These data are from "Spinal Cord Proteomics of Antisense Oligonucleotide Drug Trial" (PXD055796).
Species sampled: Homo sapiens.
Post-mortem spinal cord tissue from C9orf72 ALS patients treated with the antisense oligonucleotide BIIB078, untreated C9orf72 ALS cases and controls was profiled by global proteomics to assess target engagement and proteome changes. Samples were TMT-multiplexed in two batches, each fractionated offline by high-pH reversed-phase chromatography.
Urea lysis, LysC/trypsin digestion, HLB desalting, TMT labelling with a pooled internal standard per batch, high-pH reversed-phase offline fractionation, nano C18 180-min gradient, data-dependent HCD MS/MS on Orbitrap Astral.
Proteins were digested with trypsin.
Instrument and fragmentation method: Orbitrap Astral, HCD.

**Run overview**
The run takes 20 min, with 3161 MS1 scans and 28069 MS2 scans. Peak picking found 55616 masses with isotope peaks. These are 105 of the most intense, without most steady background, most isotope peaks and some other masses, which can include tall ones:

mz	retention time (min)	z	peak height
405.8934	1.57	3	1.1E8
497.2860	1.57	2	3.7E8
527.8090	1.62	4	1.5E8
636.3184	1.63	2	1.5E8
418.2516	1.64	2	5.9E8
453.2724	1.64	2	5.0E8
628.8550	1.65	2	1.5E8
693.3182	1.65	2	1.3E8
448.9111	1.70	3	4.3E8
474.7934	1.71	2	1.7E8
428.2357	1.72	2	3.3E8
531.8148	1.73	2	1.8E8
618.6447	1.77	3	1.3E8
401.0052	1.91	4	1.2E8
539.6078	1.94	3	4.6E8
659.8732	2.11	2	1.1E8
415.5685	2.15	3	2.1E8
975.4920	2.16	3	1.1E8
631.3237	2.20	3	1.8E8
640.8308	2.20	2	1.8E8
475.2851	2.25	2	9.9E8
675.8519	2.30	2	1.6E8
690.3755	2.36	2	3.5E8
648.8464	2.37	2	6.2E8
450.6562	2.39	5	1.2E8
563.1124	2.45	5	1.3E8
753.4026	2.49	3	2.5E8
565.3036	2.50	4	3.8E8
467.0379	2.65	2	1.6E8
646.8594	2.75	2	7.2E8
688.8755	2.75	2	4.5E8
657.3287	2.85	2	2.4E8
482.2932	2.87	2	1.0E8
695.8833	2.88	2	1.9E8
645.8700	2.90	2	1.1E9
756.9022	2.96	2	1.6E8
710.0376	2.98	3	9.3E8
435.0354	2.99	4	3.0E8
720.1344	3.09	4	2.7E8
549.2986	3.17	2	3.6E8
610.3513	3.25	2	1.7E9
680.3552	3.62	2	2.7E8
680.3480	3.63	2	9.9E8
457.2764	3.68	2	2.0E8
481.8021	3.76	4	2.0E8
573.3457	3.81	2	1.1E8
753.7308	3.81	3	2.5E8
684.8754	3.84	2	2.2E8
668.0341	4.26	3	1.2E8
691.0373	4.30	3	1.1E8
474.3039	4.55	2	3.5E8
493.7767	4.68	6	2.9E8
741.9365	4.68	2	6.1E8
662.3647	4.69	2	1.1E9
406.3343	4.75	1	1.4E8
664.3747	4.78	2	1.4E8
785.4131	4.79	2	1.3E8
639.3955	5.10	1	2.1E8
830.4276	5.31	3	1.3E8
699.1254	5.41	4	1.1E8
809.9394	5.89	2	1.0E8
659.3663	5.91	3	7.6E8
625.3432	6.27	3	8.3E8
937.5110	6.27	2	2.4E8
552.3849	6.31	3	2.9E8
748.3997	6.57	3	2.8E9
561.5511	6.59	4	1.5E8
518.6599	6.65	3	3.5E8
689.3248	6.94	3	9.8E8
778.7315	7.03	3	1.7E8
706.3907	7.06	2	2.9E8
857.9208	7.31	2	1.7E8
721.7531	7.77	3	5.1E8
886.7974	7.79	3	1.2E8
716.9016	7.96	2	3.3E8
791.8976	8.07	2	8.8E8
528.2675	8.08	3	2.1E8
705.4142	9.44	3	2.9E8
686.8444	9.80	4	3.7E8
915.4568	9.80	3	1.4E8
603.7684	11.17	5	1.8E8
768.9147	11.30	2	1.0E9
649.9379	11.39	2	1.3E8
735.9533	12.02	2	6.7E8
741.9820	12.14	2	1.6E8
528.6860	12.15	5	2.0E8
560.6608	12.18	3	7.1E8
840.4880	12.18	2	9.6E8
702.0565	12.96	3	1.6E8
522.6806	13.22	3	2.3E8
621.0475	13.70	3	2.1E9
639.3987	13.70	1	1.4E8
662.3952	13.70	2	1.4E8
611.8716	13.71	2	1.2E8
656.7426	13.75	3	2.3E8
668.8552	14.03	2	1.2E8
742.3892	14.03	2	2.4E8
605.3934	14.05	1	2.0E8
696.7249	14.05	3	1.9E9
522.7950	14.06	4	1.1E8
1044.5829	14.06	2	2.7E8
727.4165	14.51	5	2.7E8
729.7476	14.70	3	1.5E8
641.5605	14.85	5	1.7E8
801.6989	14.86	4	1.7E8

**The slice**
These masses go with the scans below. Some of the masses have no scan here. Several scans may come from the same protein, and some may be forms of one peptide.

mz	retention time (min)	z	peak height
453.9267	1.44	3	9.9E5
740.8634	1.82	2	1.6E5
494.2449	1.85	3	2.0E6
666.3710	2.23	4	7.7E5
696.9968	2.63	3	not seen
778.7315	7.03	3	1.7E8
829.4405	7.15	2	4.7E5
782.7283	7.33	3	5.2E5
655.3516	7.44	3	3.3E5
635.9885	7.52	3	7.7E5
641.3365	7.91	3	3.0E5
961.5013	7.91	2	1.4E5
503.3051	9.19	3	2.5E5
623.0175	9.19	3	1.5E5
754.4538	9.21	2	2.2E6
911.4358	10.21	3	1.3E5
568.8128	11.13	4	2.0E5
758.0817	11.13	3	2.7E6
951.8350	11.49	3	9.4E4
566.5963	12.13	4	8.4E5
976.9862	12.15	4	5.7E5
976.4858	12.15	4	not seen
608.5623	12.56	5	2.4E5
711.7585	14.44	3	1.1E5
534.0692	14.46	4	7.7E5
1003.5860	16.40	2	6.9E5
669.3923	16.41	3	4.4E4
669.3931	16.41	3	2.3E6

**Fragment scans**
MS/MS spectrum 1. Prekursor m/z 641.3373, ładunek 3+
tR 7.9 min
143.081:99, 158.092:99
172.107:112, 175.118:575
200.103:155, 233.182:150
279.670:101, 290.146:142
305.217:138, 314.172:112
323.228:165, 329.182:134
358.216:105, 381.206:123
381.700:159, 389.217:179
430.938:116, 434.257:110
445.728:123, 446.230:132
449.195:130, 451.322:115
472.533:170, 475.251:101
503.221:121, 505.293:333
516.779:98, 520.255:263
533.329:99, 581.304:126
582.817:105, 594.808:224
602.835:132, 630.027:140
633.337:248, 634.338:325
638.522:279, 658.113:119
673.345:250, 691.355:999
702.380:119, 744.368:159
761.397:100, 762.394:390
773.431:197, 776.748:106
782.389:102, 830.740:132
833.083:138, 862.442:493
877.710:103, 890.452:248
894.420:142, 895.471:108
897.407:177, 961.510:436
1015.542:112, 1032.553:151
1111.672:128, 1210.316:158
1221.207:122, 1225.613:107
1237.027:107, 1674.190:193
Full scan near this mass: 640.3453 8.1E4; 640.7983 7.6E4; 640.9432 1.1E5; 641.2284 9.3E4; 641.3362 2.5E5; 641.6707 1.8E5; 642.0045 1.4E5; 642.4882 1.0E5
Top candidate: (tmtpro)-EAEGAQAVTQLMVDR
Confidence: 0.99
From: AP-3 complex subunit delta-1 (AP3D1, O14617)
Fragment assignments: 158.092 (y1-NH3); 172.107 (internal AQ-CO); 175.118 (y1); 200.103 (internal AQ); 290.146 (y2); 329.182 (internal VTQ); 381.206 (y6(2+)); 389.217 (y3); 434.257 (b1); 503.221 (y4-NH3); 505.293 (b2); 516.779 (y9(2+)); 520.255 (y4); 633.337 (y5); 634.338 (b3); 673.345 (b4-H2O); 691.355 (b4); 744.368 (y6-NH3); 761.397 (y6); 762.394 (b5); 862.442 (y7); 890.452 (b6); 961.510 (y8); 1032.553 (y9)

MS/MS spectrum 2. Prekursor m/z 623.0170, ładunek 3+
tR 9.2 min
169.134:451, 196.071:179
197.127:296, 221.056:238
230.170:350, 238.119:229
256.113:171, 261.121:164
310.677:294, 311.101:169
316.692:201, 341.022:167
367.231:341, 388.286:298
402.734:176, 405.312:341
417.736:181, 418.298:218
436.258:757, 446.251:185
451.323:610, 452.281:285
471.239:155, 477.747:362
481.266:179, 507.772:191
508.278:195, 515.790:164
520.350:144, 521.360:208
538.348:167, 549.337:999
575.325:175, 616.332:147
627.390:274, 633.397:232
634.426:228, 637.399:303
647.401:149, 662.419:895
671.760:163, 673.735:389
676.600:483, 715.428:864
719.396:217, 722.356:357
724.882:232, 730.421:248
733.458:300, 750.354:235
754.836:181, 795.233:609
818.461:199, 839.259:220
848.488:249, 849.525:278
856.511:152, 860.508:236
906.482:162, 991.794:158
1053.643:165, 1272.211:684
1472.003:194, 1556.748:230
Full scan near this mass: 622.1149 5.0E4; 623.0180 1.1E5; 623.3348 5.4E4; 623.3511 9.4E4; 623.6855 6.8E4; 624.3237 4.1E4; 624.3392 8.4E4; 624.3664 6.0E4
Top candidate: (tmtpro)-MLLADQGQS(-h2o)WK(tmtpro)
Confidence: 0.75
Close rivals: something unlisted (prob. 0.25)
From: Glutathione S-transferase P (GSTP1, P09211), if the peptide is right
Fragment assignments: 417.736 (y4(2+)); 436.258 (b1); 446.251 (y5(2+)); 451.323 (y1); 549.337 (b2); 634.426 (a3); 637.399 (y2); 662.419 (b3); 733.458 (b4); 848.488 (b5)

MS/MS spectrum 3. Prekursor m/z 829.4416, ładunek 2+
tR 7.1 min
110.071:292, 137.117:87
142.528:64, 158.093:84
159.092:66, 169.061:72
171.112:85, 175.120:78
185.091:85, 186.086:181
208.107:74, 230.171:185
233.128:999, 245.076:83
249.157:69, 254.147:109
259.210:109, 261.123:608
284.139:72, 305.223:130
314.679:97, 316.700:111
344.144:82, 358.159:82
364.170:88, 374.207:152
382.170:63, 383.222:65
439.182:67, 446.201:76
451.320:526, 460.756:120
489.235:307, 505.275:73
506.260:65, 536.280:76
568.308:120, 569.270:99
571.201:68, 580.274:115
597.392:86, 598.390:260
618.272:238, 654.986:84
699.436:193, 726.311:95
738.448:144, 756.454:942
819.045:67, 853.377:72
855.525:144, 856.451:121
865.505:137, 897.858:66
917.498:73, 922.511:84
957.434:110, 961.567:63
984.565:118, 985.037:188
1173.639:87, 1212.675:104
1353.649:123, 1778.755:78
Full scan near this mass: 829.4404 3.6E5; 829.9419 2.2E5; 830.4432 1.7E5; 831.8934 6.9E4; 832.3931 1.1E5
Top candidate: GQPYIDEVGTFK(tmtpro)
Confidence: 0.99
From: Myelin protein P0 (MPZ, P25189)
Fragment assignments: 158.093 (a2); 169.061 (b2-NH3); 186.086 (b2); 344.144 (internal DEV); 358.159 (internal IDE); 374.207 (internal PYI); 446.201 (b4); 451.320 (y1); 489.235 (internal PYID); 598.390 (y2); 618.272 (internal PYIDE); 699.436 (y3); 738.448 (y4-H2O); 756.454 (y4); 855.525 (y5); 984.565 (y6); 1212.675 (y8)

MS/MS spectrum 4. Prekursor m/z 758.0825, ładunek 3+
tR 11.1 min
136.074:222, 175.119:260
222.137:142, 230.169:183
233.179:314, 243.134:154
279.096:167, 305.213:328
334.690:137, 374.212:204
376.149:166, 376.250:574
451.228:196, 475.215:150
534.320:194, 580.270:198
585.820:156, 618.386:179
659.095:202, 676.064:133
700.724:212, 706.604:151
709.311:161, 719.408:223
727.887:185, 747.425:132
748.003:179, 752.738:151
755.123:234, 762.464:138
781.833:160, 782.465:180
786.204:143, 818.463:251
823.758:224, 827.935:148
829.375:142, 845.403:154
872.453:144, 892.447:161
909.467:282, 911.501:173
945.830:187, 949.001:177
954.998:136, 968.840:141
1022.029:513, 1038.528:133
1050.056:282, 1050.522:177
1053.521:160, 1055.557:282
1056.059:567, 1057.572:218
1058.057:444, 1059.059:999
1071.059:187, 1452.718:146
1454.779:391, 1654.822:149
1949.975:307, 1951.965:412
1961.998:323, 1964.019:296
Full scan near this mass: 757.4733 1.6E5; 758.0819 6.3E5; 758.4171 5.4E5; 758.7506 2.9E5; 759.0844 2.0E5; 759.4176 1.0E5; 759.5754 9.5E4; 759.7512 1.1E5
Top candidate: (tmtpro)-ALEEALEAK(tmtpro)EEFER
Confidence: 0.99
From: Myosin-10 (MYH10, P35580)
Fragment assignments: 175.119 (y1); 305.213 (cleaved tag); 376.250 (b1); 451.228 (y3); 580.270 (y4); 618.386 (b3); 709.311 (y5); 727.887 (y9(2+)); 747.425 (b4); 782.465 (b9(2+)); 818.463 (b5); 827.935 (y11(2+)); 892.447 (y12(2+)); 911.501 (b11(2+)); 949.001 (y13(2+)); 1454.779 (y9)

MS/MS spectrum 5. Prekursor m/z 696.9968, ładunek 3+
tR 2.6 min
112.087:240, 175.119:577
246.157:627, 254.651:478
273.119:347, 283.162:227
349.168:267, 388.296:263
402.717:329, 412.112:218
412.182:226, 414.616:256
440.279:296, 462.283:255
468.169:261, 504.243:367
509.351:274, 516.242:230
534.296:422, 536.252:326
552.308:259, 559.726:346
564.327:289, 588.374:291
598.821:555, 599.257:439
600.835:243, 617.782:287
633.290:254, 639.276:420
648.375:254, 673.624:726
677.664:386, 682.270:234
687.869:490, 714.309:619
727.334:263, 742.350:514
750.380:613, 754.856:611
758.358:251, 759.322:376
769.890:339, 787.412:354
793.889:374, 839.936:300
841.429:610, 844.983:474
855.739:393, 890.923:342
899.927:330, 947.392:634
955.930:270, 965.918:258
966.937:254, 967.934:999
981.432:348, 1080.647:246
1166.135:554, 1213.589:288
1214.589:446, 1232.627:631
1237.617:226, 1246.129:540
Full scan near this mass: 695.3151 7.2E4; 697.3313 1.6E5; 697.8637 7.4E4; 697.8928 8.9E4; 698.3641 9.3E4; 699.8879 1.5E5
Top candidate: (tmtpro)-YC(cam)NVLC(cam)GEREEEAR
Confidence: 0.90
From: Tumor necrosis factor receptor superfamily member 6B (TNFRSF6B, O95407)
Fragment assignments: 112.087 (immonium R-NH3); 175.119 (y1); 246.157 (y2); 440.279 (a1); 504.243 (y4); 559.726 (y9-NH3(2+)); 633.290 (y5); 742.350 (b3); 841.429 (b4)

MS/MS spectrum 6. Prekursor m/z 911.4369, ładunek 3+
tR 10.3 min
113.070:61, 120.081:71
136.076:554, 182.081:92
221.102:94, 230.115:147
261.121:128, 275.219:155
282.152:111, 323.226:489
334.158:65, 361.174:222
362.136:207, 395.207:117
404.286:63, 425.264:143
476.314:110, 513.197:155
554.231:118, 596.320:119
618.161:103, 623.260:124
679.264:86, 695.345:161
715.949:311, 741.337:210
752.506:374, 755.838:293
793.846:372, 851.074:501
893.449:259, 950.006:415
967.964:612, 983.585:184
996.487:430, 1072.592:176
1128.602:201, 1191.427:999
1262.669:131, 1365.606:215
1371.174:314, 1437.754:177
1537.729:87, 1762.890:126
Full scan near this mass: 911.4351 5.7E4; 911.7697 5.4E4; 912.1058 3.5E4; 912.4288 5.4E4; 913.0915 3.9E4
Top candidate: unidentified

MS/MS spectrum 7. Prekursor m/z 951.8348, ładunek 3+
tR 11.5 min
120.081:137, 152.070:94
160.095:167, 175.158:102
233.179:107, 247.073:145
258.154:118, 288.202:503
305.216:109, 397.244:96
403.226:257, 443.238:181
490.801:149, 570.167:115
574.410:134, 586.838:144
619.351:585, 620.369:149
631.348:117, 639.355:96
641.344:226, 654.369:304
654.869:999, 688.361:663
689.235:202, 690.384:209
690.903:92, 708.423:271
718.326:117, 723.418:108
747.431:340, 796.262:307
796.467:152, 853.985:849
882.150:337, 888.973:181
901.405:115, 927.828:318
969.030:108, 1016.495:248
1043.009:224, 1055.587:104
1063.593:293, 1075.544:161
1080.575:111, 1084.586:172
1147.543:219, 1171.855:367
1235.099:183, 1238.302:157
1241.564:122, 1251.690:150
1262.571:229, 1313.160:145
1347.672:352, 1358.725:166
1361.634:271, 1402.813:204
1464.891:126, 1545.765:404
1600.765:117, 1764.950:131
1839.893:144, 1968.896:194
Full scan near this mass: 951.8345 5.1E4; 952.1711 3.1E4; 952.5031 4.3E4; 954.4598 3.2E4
Top candidate: (tmtpro)-K(tmtpro)DQQEAALVDMVNDGVEDLR
Confidence: 0.99
From: Glutathione S-transferase P (GSTP1, P09211)
Fragment assignments: 247.073 (internal DM); 288.202 (y2); 403.226 (y3); 490.801 (b3(2+)); 619.351 (b5(2+)); 631.348 (y5); 654.869 (b6(2+)); 688.361 (y6); 690.384 (b7(2+)); 796.467 (b9(2+)); 853.985 (b10(2+)); 969.030 (b12(2+)); 1016.495 (y9); 1147.543 (y10); 1262.571 (y11); 1361.634 (y12); 1545.765 (y14)

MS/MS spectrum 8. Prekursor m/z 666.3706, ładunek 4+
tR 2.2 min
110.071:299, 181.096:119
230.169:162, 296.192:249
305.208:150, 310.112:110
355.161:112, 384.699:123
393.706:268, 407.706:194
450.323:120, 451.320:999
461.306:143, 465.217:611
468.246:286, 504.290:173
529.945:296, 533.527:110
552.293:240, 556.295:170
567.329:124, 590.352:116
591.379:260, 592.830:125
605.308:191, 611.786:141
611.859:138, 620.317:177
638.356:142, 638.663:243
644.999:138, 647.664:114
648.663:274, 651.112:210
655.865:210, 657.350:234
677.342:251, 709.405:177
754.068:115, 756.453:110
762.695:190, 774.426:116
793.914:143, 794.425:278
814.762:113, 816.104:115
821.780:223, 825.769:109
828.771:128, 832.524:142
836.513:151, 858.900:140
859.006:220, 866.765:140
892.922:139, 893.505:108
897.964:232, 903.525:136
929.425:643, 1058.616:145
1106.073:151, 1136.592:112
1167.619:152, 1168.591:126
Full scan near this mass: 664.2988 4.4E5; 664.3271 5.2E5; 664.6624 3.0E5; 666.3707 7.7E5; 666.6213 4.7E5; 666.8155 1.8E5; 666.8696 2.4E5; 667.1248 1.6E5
Top candidate: (tmtpro)-GEEGHDPK(tmtpro)EPEQ(deam)LRK(tmtpro)
Confidence: 0.85
Close rivals: something unlisted (prob. 0.15)
From: Heterogeneous nuclear ribonucleoprotein A3 (HNRNPA3, P51991)
Fragment assignments: 110.071 (immonium H); 310.112 (internal GHD); 407.706 (b5(2+)); 451.320 (y1); 465.217 (b6(2+)); 529.945 (b9(3+)); 605.308 (b11(3+)); 620.317 (b3); 677.342 (b4); 756.453 (internal PK(tmtpro)EP); 774.426 (internal DPK(tmtpro)E); 794.425 (b9(2+)); 832.524 (y4-NH3); 859.006 (y9-NH3(2+)); 929.425 (b6); 1058.616 (y6-NH3)

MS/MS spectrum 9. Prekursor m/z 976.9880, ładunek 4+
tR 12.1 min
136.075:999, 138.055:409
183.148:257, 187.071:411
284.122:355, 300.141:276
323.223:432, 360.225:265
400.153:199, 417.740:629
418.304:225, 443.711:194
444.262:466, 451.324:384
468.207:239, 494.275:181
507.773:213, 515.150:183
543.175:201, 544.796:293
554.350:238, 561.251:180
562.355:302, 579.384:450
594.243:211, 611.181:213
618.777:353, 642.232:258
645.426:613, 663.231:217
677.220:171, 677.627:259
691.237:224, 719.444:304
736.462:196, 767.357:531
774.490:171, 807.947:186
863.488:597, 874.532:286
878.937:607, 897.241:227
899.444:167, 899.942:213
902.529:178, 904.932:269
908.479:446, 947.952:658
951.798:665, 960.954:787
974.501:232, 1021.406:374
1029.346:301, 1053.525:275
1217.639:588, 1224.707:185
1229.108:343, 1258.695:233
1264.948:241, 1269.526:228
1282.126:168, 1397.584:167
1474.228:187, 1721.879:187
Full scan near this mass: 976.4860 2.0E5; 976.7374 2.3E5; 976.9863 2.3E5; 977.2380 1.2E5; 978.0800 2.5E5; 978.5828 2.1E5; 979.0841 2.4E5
Top candidate: (tmtpro)-LLNQEEGEYYNVPIPEGDEEGN(deam)MELRQK(tmtpro) selected as M+2
Confidence: 0.30
Close rivals: (tmtpro)-LLNQEEGEYYN(deam)VPIPEGDEEGNMELRQK(tmtpro) selected as M+2 (prob. 0.25); something unlisted (prob. 0.45)
From: Protein kinase C alpha type (PRKCA, P17252), if the peptide is right
Fragment assignments (top candidate): 136.075 (immonium Y); 418.304 (b1); 451.324 (y1); 562.355 (y2-NH3); 579.384 (y2); 645.426 (b3); 874.532 (a5); 902.529 (b5); 1217.639 (b8)

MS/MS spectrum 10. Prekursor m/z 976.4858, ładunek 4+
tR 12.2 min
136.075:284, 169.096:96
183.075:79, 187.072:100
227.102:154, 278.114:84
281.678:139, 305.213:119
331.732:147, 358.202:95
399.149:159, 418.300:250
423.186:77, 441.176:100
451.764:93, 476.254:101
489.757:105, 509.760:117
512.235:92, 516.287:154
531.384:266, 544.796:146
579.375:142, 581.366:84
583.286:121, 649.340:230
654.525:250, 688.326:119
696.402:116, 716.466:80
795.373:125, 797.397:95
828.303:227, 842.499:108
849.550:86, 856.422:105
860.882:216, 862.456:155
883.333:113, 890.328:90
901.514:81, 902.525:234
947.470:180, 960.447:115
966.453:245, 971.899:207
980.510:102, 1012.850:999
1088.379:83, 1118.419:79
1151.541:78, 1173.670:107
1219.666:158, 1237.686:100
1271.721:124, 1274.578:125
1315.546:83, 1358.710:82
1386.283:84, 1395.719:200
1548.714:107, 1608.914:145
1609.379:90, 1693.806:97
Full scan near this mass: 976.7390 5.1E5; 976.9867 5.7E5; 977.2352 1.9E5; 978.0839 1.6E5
Top candidate: (tmtpro)-LLNQEEGEYYNVPIPEGDEEGNMELR(cit)QK(tmtpro)
Confidence: 0.30
Close rivals: something unlisted (prob. 0.70)
From: Protein kinase C alpha type (PRKCA, P17252), if the peptide is right
Fragment assignments: 136.075 (immonium Y); 281.678 (y2-NH3(2+)); 305.213 (cleaved tag); 418.300 (b1); 531.384 (b2); 579.375 (y2); 849.550 (y4); 902.525 (b5); 960.447 (y14-NH3(2+)); 1693.806 (y12-NH3)

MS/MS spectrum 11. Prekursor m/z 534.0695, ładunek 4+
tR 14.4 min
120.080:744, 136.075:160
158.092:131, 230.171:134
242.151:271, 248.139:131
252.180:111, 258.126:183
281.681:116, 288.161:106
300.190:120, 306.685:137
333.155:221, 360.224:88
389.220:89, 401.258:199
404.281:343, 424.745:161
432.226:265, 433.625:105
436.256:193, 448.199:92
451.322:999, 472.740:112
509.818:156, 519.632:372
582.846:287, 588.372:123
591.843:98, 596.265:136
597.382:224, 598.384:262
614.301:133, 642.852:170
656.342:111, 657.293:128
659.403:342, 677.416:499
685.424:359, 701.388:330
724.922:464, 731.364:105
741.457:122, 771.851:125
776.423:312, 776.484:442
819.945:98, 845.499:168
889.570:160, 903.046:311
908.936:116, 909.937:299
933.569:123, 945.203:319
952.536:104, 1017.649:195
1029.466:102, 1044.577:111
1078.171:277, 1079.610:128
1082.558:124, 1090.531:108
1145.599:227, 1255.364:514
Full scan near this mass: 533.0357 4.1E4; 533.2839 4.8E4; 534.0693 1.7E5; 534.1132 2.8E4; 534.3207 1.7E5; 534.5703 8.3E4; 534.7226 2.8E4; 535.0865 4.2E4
Top candidate: (tmtpro)-VVSSVLQFGNISFK(tmtpro)
Confidence: 0.99
From: Myosin-10 (MYH10, P35580)
Fragment assignments: 120.080 (immonium F); 300.190 (internal SVL); 333.155 (internal QFG); 389.220 (internal LQF); 404.281 (b1); 432.226 (internal FGNI); 451.322 (y1); 598.384 (y2); 659.403 (b4-H2O); 677.416 (b4); 685.424 (y3); 776.484 (b5); 889.570 (b6); 952.536 (y6-NH3)

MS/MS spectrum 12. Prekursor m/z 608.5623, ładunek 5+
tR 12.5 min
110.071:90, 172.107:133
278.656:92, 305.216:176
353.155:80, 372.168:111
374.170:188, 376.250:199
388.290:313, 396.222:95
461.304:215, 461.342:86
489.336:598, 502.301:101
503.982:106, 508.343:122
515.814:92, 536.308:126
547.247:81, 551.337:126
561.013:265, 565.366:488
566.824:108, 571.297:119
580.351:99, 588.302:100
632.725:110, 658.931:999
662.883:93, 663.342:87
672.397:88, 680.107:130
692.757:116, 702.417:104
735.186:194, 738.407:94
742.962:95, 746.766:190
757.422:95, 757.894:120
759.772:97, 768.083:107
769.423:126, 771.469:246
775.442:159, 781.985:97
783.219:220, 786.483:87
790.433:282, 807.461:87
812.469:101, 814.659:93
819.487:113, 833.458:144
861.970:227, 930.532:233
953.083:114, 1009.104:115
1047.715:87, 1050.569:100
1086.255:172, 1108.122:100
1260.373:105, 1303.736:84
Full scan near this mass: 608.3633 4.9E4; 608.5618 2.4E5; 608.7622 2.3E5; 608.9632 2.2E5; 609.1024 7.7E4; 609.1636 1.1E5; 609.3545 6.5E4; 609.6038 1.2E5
Top candidate: (tmtpro)-ALPGQLK(tmtpro)PFETLLSQNQGGK(tmtpro)
Confidence: 0.90
From: Glutathione S-transferase P (GSTP1, P09211)
Fragment assignments: 305.216 (cleaved tag); 374.170 (internal PFE); 376.250 (b1); 396.222 (internal LPGQ); 461.342 (a2); 489.336 (b2); 508.343 (y2); 565.366 (y3); 588.302 (internal PFETL); 658.931 (b7(2+)); 771.469 (b5); 790.433 (y5-NH3); 807.461 (y5); 861.970 (y13(2+)); 1009.104 (b13(2+))

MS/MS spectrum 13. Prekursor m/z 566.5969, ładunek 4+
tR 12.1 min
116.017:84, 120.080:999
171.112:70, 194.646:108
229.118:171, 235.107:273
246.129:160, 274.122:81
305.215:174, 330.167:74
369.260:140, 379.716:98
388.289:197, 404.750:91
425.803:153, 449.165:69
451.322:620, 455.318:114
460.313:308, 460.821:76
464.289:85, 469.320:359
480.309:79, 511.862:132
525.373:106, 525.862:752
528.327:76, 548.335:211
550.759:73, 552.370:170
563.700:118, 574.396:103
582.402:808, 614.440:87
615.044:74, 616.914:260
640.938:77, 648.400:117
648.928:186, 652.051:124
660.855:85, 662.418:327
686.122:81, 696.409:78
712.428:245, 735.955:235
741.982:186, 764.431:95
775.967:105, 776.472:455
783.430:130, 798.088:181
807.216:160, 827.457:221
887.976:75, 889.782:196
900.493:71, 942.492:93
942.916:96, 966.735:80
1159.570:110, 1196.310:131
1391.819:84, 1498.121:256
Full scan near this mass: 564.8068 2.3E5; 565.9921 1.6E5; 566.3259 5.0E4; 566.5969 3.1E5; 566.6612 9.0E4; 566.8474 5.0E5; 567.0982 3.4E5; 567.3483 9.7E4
Top candidate: (tmtpro)-K(tmtpro)LSLLC(cam)IDFNK(tmtpro)
Confidence: 0.99
From: Thimet oligopeptidase (THOP1, P52888)
Fragment assignments: 120.080 (immonium F); 229.118 (internal ID); 246.129 (internal LC(cam)-CO); 274.122 (internal LC(cam)); 305.215 (cleaved tag); 369.260 (b1(2+)); 425.803 (b2(2+)); 451.322 (y1); 460.313 (b3-H2O(2+)); 469.320 (b3(2+)); 525.862 (b4(2+)); 548.335 (y2-NH3); 582.402 (b5(2+)); 662.418 (b6(2+)); 712.428 (y3); 776.472 (b8(2+)); 827.457 (y4)

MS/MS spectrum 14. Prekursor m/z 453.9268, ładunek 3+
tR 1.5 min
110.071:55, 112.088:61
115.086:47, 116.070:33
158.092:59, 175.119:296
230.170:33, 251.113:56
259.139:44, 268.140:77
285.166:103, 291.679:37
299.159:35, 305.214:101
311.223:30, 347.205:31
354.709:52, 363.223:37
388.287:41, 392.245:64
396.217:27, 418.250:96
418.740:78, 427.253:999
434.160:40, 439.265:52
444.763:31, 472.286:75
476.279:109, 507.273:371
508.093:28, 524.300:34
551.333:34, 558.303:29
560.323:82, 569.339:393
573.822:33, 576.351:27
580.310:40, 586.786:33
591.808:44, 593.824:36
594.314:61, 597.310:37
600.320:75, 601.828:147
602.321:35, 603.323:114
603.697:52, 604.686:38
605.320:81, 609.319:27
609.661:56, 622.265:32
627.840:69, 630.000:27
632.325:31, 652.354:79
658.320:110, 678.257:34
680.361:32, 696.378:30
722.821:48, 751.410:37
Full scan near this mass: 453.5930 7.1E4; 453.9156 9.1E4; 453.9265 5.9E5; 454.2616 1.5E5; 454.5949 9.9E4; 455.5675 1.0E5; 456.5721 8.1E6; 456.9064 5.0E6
Top candidate: (tmtpro)-SDQRPPVTR
Confidence: 0.99
From: Inositol polyphosphate-4-phosphatase type I A (INPP4A, Q96PE3)
Fragment assignments: 112.088 (immonium R-NH3); 158.092 (y1-NH3); 175.119 (y1); 259.139 (y2-NH3); 285.166 (internal QR); 305.214 (cleaved tag); 354.709 (y6-NH3(2+)); 363.223 (y6(2+)); 392.245 (b1); 396.217 (b4(2+)); 418.250 (y7-H2O(2+)); 418.740 (y7-NH3(2+)); 427.253 (y7(2+)); 472.286 (y4); 507.273 (b2); 551.333 (y5-H2O); 569.339 (y5)

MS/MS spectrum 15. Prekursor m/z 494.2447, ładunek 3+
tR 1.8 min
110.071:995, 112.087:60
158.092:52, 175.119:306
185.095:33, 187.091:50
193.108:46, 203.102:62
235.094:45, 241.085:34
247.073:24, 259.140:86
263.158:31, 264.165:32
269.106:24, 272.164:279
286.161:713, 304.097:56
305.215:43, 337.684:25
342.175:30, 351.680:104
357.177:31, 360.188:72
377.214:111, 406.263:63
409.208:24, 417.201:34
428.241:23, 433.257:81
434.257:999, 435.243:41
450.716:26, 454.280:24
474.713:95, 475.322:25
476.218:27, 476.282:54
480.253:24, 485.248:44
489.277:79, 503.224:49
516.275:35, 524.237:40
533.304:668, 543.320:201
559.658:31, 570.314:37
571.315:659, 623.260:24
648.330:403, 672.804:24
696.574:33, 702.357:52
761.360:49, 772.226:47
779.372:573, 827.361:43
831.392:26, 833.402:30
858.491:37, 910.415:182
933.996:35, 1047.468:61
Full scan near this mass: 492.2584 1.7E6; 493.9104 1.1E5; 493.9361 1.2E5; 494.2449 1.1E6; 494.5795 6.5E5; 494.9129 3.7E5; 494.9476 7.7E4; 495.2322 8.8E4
Top candidate: (tmtpro)-EHMMDGVTTR
Confidence: 0.99
From: Protein kinase C alpha type (PRKCA, P17252)
Fragment assignments: 110.071 (immonium H); 112.087 (immonium R-NH3); 158.092 (y1-NH3); 175.119 (y1); 203.102 (internal TT); 247.073 (internal MD); 259.140 (y2-NH3); 269.106 (internal HM); 286.161 (b2(2+)); 304.097 (internal MDG); 305.215 (cleaved tag); 351.680 (b3(2+)); 360.188 (y3-NH3); 377.214 (y3); 406.263 (a1); 417.201 (b4(2+)); 434.257 (b1); 474.713 (b5(2+)); 476.282 (y4); 503.224 (b6(2+)); 516.275 (y5-NH3); 524.237 (y9(2+)); 533.304 (y5); 543.320 (a2); 571.315 (b2); 648.330 (y6); 702.357 (b3); 761.360 (y7-H2O); 779.372 (y7); 833.402 (b4); 910.415 (y8); 1047.468 (y9)

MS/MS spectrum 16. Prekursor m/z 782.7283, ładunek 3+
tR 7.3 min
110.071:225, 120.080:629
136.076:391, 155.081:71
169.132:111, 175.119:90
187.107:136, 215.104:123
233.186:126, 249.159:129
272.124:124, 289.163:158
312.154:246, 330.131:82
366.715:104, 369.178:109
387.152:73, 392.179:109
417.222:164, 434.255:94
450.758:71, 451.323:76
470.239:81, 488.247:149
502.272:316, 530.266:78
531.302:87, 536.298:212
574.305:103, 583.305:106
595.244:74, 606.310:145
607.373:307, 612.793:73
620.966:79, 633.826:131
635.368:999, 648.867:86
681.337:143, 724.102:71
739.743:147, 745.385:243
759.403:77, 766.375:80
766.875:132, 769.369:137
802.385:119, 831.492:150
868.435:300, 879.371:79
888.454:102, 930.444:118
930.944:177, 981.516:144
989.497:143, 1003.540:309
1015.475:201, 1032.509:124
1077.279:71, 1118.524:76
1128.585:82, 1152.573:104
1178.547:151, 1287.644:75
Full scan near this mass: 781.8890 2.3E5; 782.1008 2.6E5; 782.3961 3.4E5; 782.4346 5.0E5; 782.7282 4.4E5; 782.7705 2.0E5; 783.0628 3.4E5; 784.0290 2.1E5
Top candidate: (tmtpro)-SSGVPVDGFYTEEVRQ(deam)GGR selected as M+1
Confidence: 0.75
Close rivals: something unlisted (prob. 0.25)
From: Cancer-related nucleoside-triphosphatase (NTPCR, Q9BSD7), if the peptide is right
Fragment assignments: 120.080 (immonium F); 136.076 (immonium Y); 175.119 (y1); 272.124 (internal VDG); 289.163 (y3); 312.154 (internal PVD); 369.178 (internal PVDG); 536.298 (b3); 574.305 (y5); 607.373 (a4); 635.368 (b4); 831.492 (b6); 1003.540 (b8); 1015.475 (y9-NH3); 1032.509 (y9); 1178.547 (y10-NH3)

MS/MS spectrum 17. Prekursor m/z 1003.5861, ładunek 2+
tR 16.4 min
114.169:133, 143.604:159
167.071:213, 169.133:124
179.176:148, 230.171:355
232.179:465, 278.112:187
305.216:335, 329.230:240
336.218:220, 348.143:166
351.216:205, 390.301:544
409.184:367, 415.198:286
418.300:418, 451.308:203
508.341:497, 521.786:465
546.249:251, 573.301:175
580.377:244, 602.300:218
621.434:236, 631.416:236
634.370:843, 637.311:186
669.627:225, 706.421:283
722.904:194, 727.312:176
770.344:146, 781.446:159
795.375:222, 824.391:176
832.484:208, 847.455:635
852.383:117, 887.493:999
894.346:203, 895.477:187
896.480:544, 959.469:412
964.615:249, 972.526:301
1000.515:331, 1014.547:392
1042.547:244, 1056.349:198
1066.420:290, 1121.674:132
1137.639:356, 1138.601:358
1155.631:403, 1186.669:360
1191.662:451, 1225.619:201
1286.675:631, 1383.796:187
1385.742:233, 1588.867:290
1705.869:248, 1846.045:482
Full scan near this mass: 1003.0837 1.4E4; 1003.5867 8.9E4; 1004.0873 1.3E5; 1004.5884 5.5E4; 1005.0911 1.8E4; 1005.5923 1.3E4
Top candidate: (tmtpro)-LTDFNFLMVLGK(tmtpro)
Confidence: 0.99
From: Protein kinase C alpha type (PRKCA, P17252) (or a close relative)
Fragment assignments: 305.216 (cleaved tag); 390.301 (a1); 409.184 (internal FNF); 418.300 (b1); 508.341 (y2); 634.370 (b3); 781.446 (b4); 895.477 (b5); 964.615 (y6); 1042.547 (b6); 1138.601 (b7-NH3); 1155.631 (b7); 1286.675 (b8); 1385.742 (b9); 1588.867 (y11)

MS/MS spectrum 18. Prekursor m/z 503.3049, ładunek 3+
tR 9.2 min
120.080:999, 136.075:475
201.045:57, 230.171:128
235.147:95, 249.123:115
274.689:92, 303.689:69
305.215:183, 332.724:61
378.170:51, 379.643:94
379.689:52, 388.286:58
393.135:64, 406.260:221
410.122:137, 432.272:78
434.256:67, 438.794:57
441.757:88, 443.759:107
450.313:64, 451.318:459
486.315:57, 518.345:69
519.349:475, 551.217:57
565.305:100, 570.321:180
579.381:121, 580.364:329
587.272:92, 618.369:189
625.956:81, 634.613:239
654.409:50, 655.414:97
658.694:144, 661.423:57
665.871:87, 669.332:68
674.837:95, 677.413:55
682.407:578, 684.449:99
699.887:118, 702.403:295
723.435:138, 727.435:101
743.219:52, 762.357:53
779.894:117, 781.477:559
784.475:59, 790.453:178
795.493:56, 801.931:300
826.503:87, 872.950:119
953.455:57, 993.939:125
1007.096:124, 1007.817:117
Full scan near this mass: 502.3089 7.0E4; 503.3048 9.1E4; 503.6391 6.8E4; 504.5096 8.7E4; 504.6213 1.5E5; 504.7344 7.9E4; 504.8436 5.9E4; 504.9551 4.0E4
Top candidate: (tmtpro)-TLYVFEK(tmtpro)
Confidence: 0.99
From: Myelin protein P0 (MPZ, P25189)
Fragment assignments: 120.080 (immonium F); 136.075 (immonium Y); 305.215 (cleaved tag); 406.260 (b1); 451.318 (y1); 519.349 (b2); 580.364 (y2); 654.409 (a3); 682.407 (b3); 727.435 (y3); 781.477 (b4); 826.503 (y4)

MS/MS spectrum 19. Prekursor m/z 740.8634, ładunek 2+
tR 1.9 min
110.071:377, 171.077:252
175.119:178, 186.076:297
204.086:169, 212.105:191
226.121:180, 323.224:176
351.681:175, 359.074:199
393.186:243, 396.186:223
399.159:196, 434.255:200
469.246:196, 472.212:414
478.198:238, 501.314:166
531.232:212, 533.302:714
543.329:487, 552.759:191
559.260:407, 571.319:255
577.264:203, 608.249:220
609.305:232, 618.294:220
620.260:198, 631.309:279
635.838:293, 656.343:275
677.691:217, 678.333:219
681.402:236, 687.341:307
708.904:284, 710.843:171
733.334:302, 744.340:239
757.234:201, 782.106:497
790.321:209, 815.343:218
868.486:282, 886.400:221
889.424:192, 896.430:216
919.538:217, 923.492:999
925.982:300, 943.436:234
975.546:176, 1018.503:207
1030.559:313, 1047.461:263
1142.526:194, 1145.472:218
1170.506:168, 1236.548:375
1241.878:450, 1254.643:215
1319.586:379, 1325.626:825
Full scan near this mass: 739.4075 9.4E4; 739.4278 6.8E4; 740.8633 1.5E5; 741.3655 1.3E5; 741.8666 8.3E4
Same neutral mass as scan 15, in a different charge state and at about the same time. The peaks in common include scan 15's b1, b2, y1, y5 and y9.
Top candidate: (tmtpro)-EHMMDGVTTR
Confidence: 0.98
From: Protein kinase C alpha type (PRKCA, P17252)
Fragment assignments: 110.071 (immonium H); 175.119 (y1); 434.255 (b1); 533.302 (y5); 543.329 (a2); 552.759 (b7(2+)); 571.319 (b2); 631.309 (y6-NH3); 1047.461 (y9)

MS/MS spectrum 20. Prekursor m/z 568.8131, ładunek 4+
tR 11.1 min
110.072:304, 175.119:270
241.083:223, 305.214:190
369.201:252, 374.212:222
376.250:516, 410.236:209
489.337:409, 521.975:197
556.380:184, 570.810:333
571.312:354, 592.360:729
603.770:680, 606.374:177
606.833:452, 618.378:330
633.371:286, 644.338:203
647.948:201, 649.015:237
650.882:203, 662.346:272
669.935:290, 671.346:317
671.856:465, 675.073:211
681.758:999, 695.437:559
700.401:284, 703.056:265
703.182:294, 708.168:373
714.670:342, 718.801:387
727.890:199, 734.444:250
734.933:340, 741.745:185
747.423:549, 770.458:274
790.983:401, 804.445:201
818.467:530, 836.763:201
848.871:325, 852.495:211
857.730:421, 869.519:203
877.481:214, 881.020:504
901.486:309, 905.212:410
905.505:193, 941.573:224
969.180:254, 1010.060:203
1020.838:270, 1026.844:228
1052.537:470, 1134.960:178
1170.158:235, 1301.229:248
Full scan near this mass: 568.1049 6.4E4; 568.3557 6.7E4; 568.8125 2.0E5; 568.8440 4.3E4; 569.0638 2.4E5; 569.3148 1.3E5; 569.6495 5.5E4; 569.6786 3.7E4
Same neutral mass as scan 4, at another charge and at about the same time. Shared peaks include that scan's b1, b3, b4, b5, y1 and y9(2+).
Top candidate: (tmtpro)-ALEEALEAK(tmtpro)EEFER
Confidence: 0.99
From: Myosin-10 (MYH10, P35580)
Fragment assignments: 175.119 (y1); 305.214 (cleaved tag); 376.250 (b1); 489.337 (b2); 571.312 (y6(2+)); 606.833 (y7(2+)); 618.378 (b3); 662.346 (y8-H2O(2+)); 671.346 (y8(2+)); 727.890 (y9(2+)); 747.423 (b4); 818.467 (b5)

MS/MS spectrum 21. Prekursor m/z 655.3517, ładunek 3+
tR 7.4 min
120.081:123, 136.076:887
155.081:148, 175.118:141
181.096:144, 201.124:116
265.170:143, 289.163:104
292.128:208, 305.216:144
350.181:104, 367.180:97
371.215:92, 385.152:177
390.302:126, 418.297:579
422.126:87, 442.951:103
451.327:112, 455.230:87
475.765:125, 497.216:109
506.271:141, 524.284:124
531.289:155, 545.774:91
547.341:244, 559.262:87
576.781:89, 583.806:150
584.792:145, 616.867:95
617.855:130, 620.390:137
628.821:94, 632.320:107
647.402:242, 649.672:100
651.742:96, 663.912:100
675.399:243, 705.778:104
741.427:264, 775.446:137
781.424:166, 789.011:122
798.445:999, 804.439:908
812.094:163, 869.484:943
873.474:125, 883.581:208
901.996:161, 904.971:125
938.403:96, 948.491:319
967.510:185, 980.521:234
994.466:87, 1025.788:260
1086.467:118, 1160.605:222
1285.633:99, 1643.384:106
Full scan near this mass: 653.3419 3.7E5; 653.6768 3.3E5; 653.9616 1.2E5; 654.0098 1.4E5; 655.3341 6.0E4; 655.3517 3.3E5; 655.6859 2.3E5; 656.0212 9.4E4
Top candidate: (tmtpro)-IEQEYQAGPLELNR
Confidence: 0.99
From: Epididymis-specific alpha-mannosidase (MAN2B2, Q9Y2E5)
Fragment assignments: 136.076 (immonium Y); 155.081 (internal GP); 175.118 (y1); 289.163 (y2); 292.128 (internal YQ); 305.216 (cleaved tag); 371.215 (y6(2+)); 390.302 (a1); 418.297 (b1); 531.289 (y4); 547.341 (b2); 647.402 (a3); 649.672 (p-NH3(3+)); 675.399 (b3); 741.427 (y6); 781.424 (y7-NH3); 798.445 (y7); 804.439 (b4); 869.484 (y8); 967.510 (b5); 980.521 (y9-NH3); 1160.605 (y10)

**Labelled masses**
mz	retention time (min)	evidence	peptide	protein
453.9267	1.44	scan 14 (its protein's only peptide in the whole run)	(tmtpro)-SDQRPPVTR	INPP4A (rests on one peptide)
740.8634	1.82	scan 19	(tmtpro)-EHMMDGVTTR	PRKCA
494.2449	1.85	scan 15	(tmtpro)-EHMMDGVTTR	PRKCA
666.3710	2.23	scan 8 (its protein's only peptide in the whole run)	(tmtpro)-GEEGHDPK(tmtpro)EPEQ(deam)LRK(tmtpro)	HNRNPA3 (rests on one peptide)
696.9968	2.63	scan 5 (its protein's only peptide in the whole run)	(tmtpro)-YC(cam)NVLC(cam)GEREEEAR	TNFRSF6B (rests on one peptide)
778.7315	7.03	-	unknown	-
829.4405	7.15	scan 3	GQPYIDEVGTFK(tmtpro)	MPZ
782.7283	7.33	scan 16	(tmtpro)-SSGVPVDGFYTEEVRQ(deam)GGR selected as M+1 (uncertain)	NTPCR, if the peptide is right
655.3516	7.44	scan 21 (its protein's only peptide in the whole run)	(tmtpro)-IEQEYQAGPLELNR	MAN2B2 (rests on one peptide)
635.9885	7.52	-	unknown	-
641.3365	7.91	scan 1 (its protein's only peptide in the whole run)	(tmtpro)-EAEGAQAVTQLMVDR	AP3D1 (rests on one peptide)
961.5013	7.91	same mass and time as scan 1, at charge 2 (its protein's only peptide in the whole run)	(tmtpro)-EAEGAQAVTQLMVDR	AP3D1 (rests on one peptide)
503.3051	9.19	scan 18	(tmtpro)-TLYVFEK(tmtpro)	MPZ
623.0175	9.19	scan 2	(tmtpro)-MLLADQGQS(-h2o)WK(tmtpro) (uncertain)	GSTP1, if the peptide is right
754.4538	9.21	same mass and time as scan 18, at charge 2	(tmtpro)-TLYVFEK(tmtpro)	MPZ
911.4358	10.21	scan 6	unknown	-
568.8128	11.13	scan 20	(tmtpro)-ALEEALEAK(tmtpro)EEFER	MYH10
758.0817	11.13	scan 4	(tmtpro)-ALEEALEAK(tmtpro)EEFER	MYH10
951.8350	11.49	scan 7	(tmtpro)-K(tmtpro)DQQEAALVDMVNDGVEDLR	GSTP1
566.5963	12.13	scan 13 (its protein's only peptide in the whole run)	(tmtpro)-K(tmtpro)LSLLC(cam)IDFNK(tmtpro)	THOP1 (rests on one peptide)
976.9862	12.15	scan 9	(tmtpro)-LLNQEEGEYYNVPIPEGDEEGN(deam)MELRQK(tmtpro) selected as M+2 (only a guess)	PRKCA, if the peptide is right
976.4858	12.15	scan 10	(tmtpro)-LLNQEEGEYYNVPIPEGDEEGNMELR(cit)QK(tmtpro) (only a guess)	PRKCA, if the peptide is right
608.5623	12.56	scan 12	(tmtpro)-ALPGQLK(tmtpro)PFETLLSQNQGGK(tmtpro)	GSTP1
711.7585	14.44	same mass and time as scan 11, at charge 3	(tmtpro)-VVSSVLQFGNISFK(tmtpro)	MYH10
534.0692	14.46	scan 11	(tmtpro)-VVSSVLQFGNISFK(tmtpro)	MYH10
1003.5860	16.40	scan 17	(tmtpro)-LTDFNFLMVLGK(tmtpro)	PRKCA (or a close relative)
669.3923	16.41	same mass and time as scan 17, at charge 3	(tmtpro)-LTDFNFLMVLGK(tmtpro)	PRKCA (or a close relative)
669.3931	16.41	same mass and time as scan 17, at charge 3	(tmtpro)-LTDFNFLMVLGK(tmtpro)	PRKCA (or a close relative)

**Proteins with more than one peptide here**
- Scans 3 and 18: 2 peptides of Myelin protein P0 (MPZ, P25189). These scans cover residues 85-96 and 143-149 of its 248 residues.
- Scans 4, 11 and 20: 2 peptides of Myosin-10 (MYH10, P35580). These scans cover residues 349-362 and 1491-1504 of its 1976 residues.
- Scans 7 and 12: 2 peptides of Glutathione S-transferase P (GSTP1, P09211). These scans cover residues 82-101 and 122-141 of its 210 residues. Scan 2 may belong here too.
- Scans 15, 17 and 19: 2 peptides of Protein kinase C alpha type (PRKCA, P17252). These scans cover residues 336-347 and 487-496 of its 672 residues. 1 of the peptides could also come from a close relative. Scans 9 and 10 may belong here too.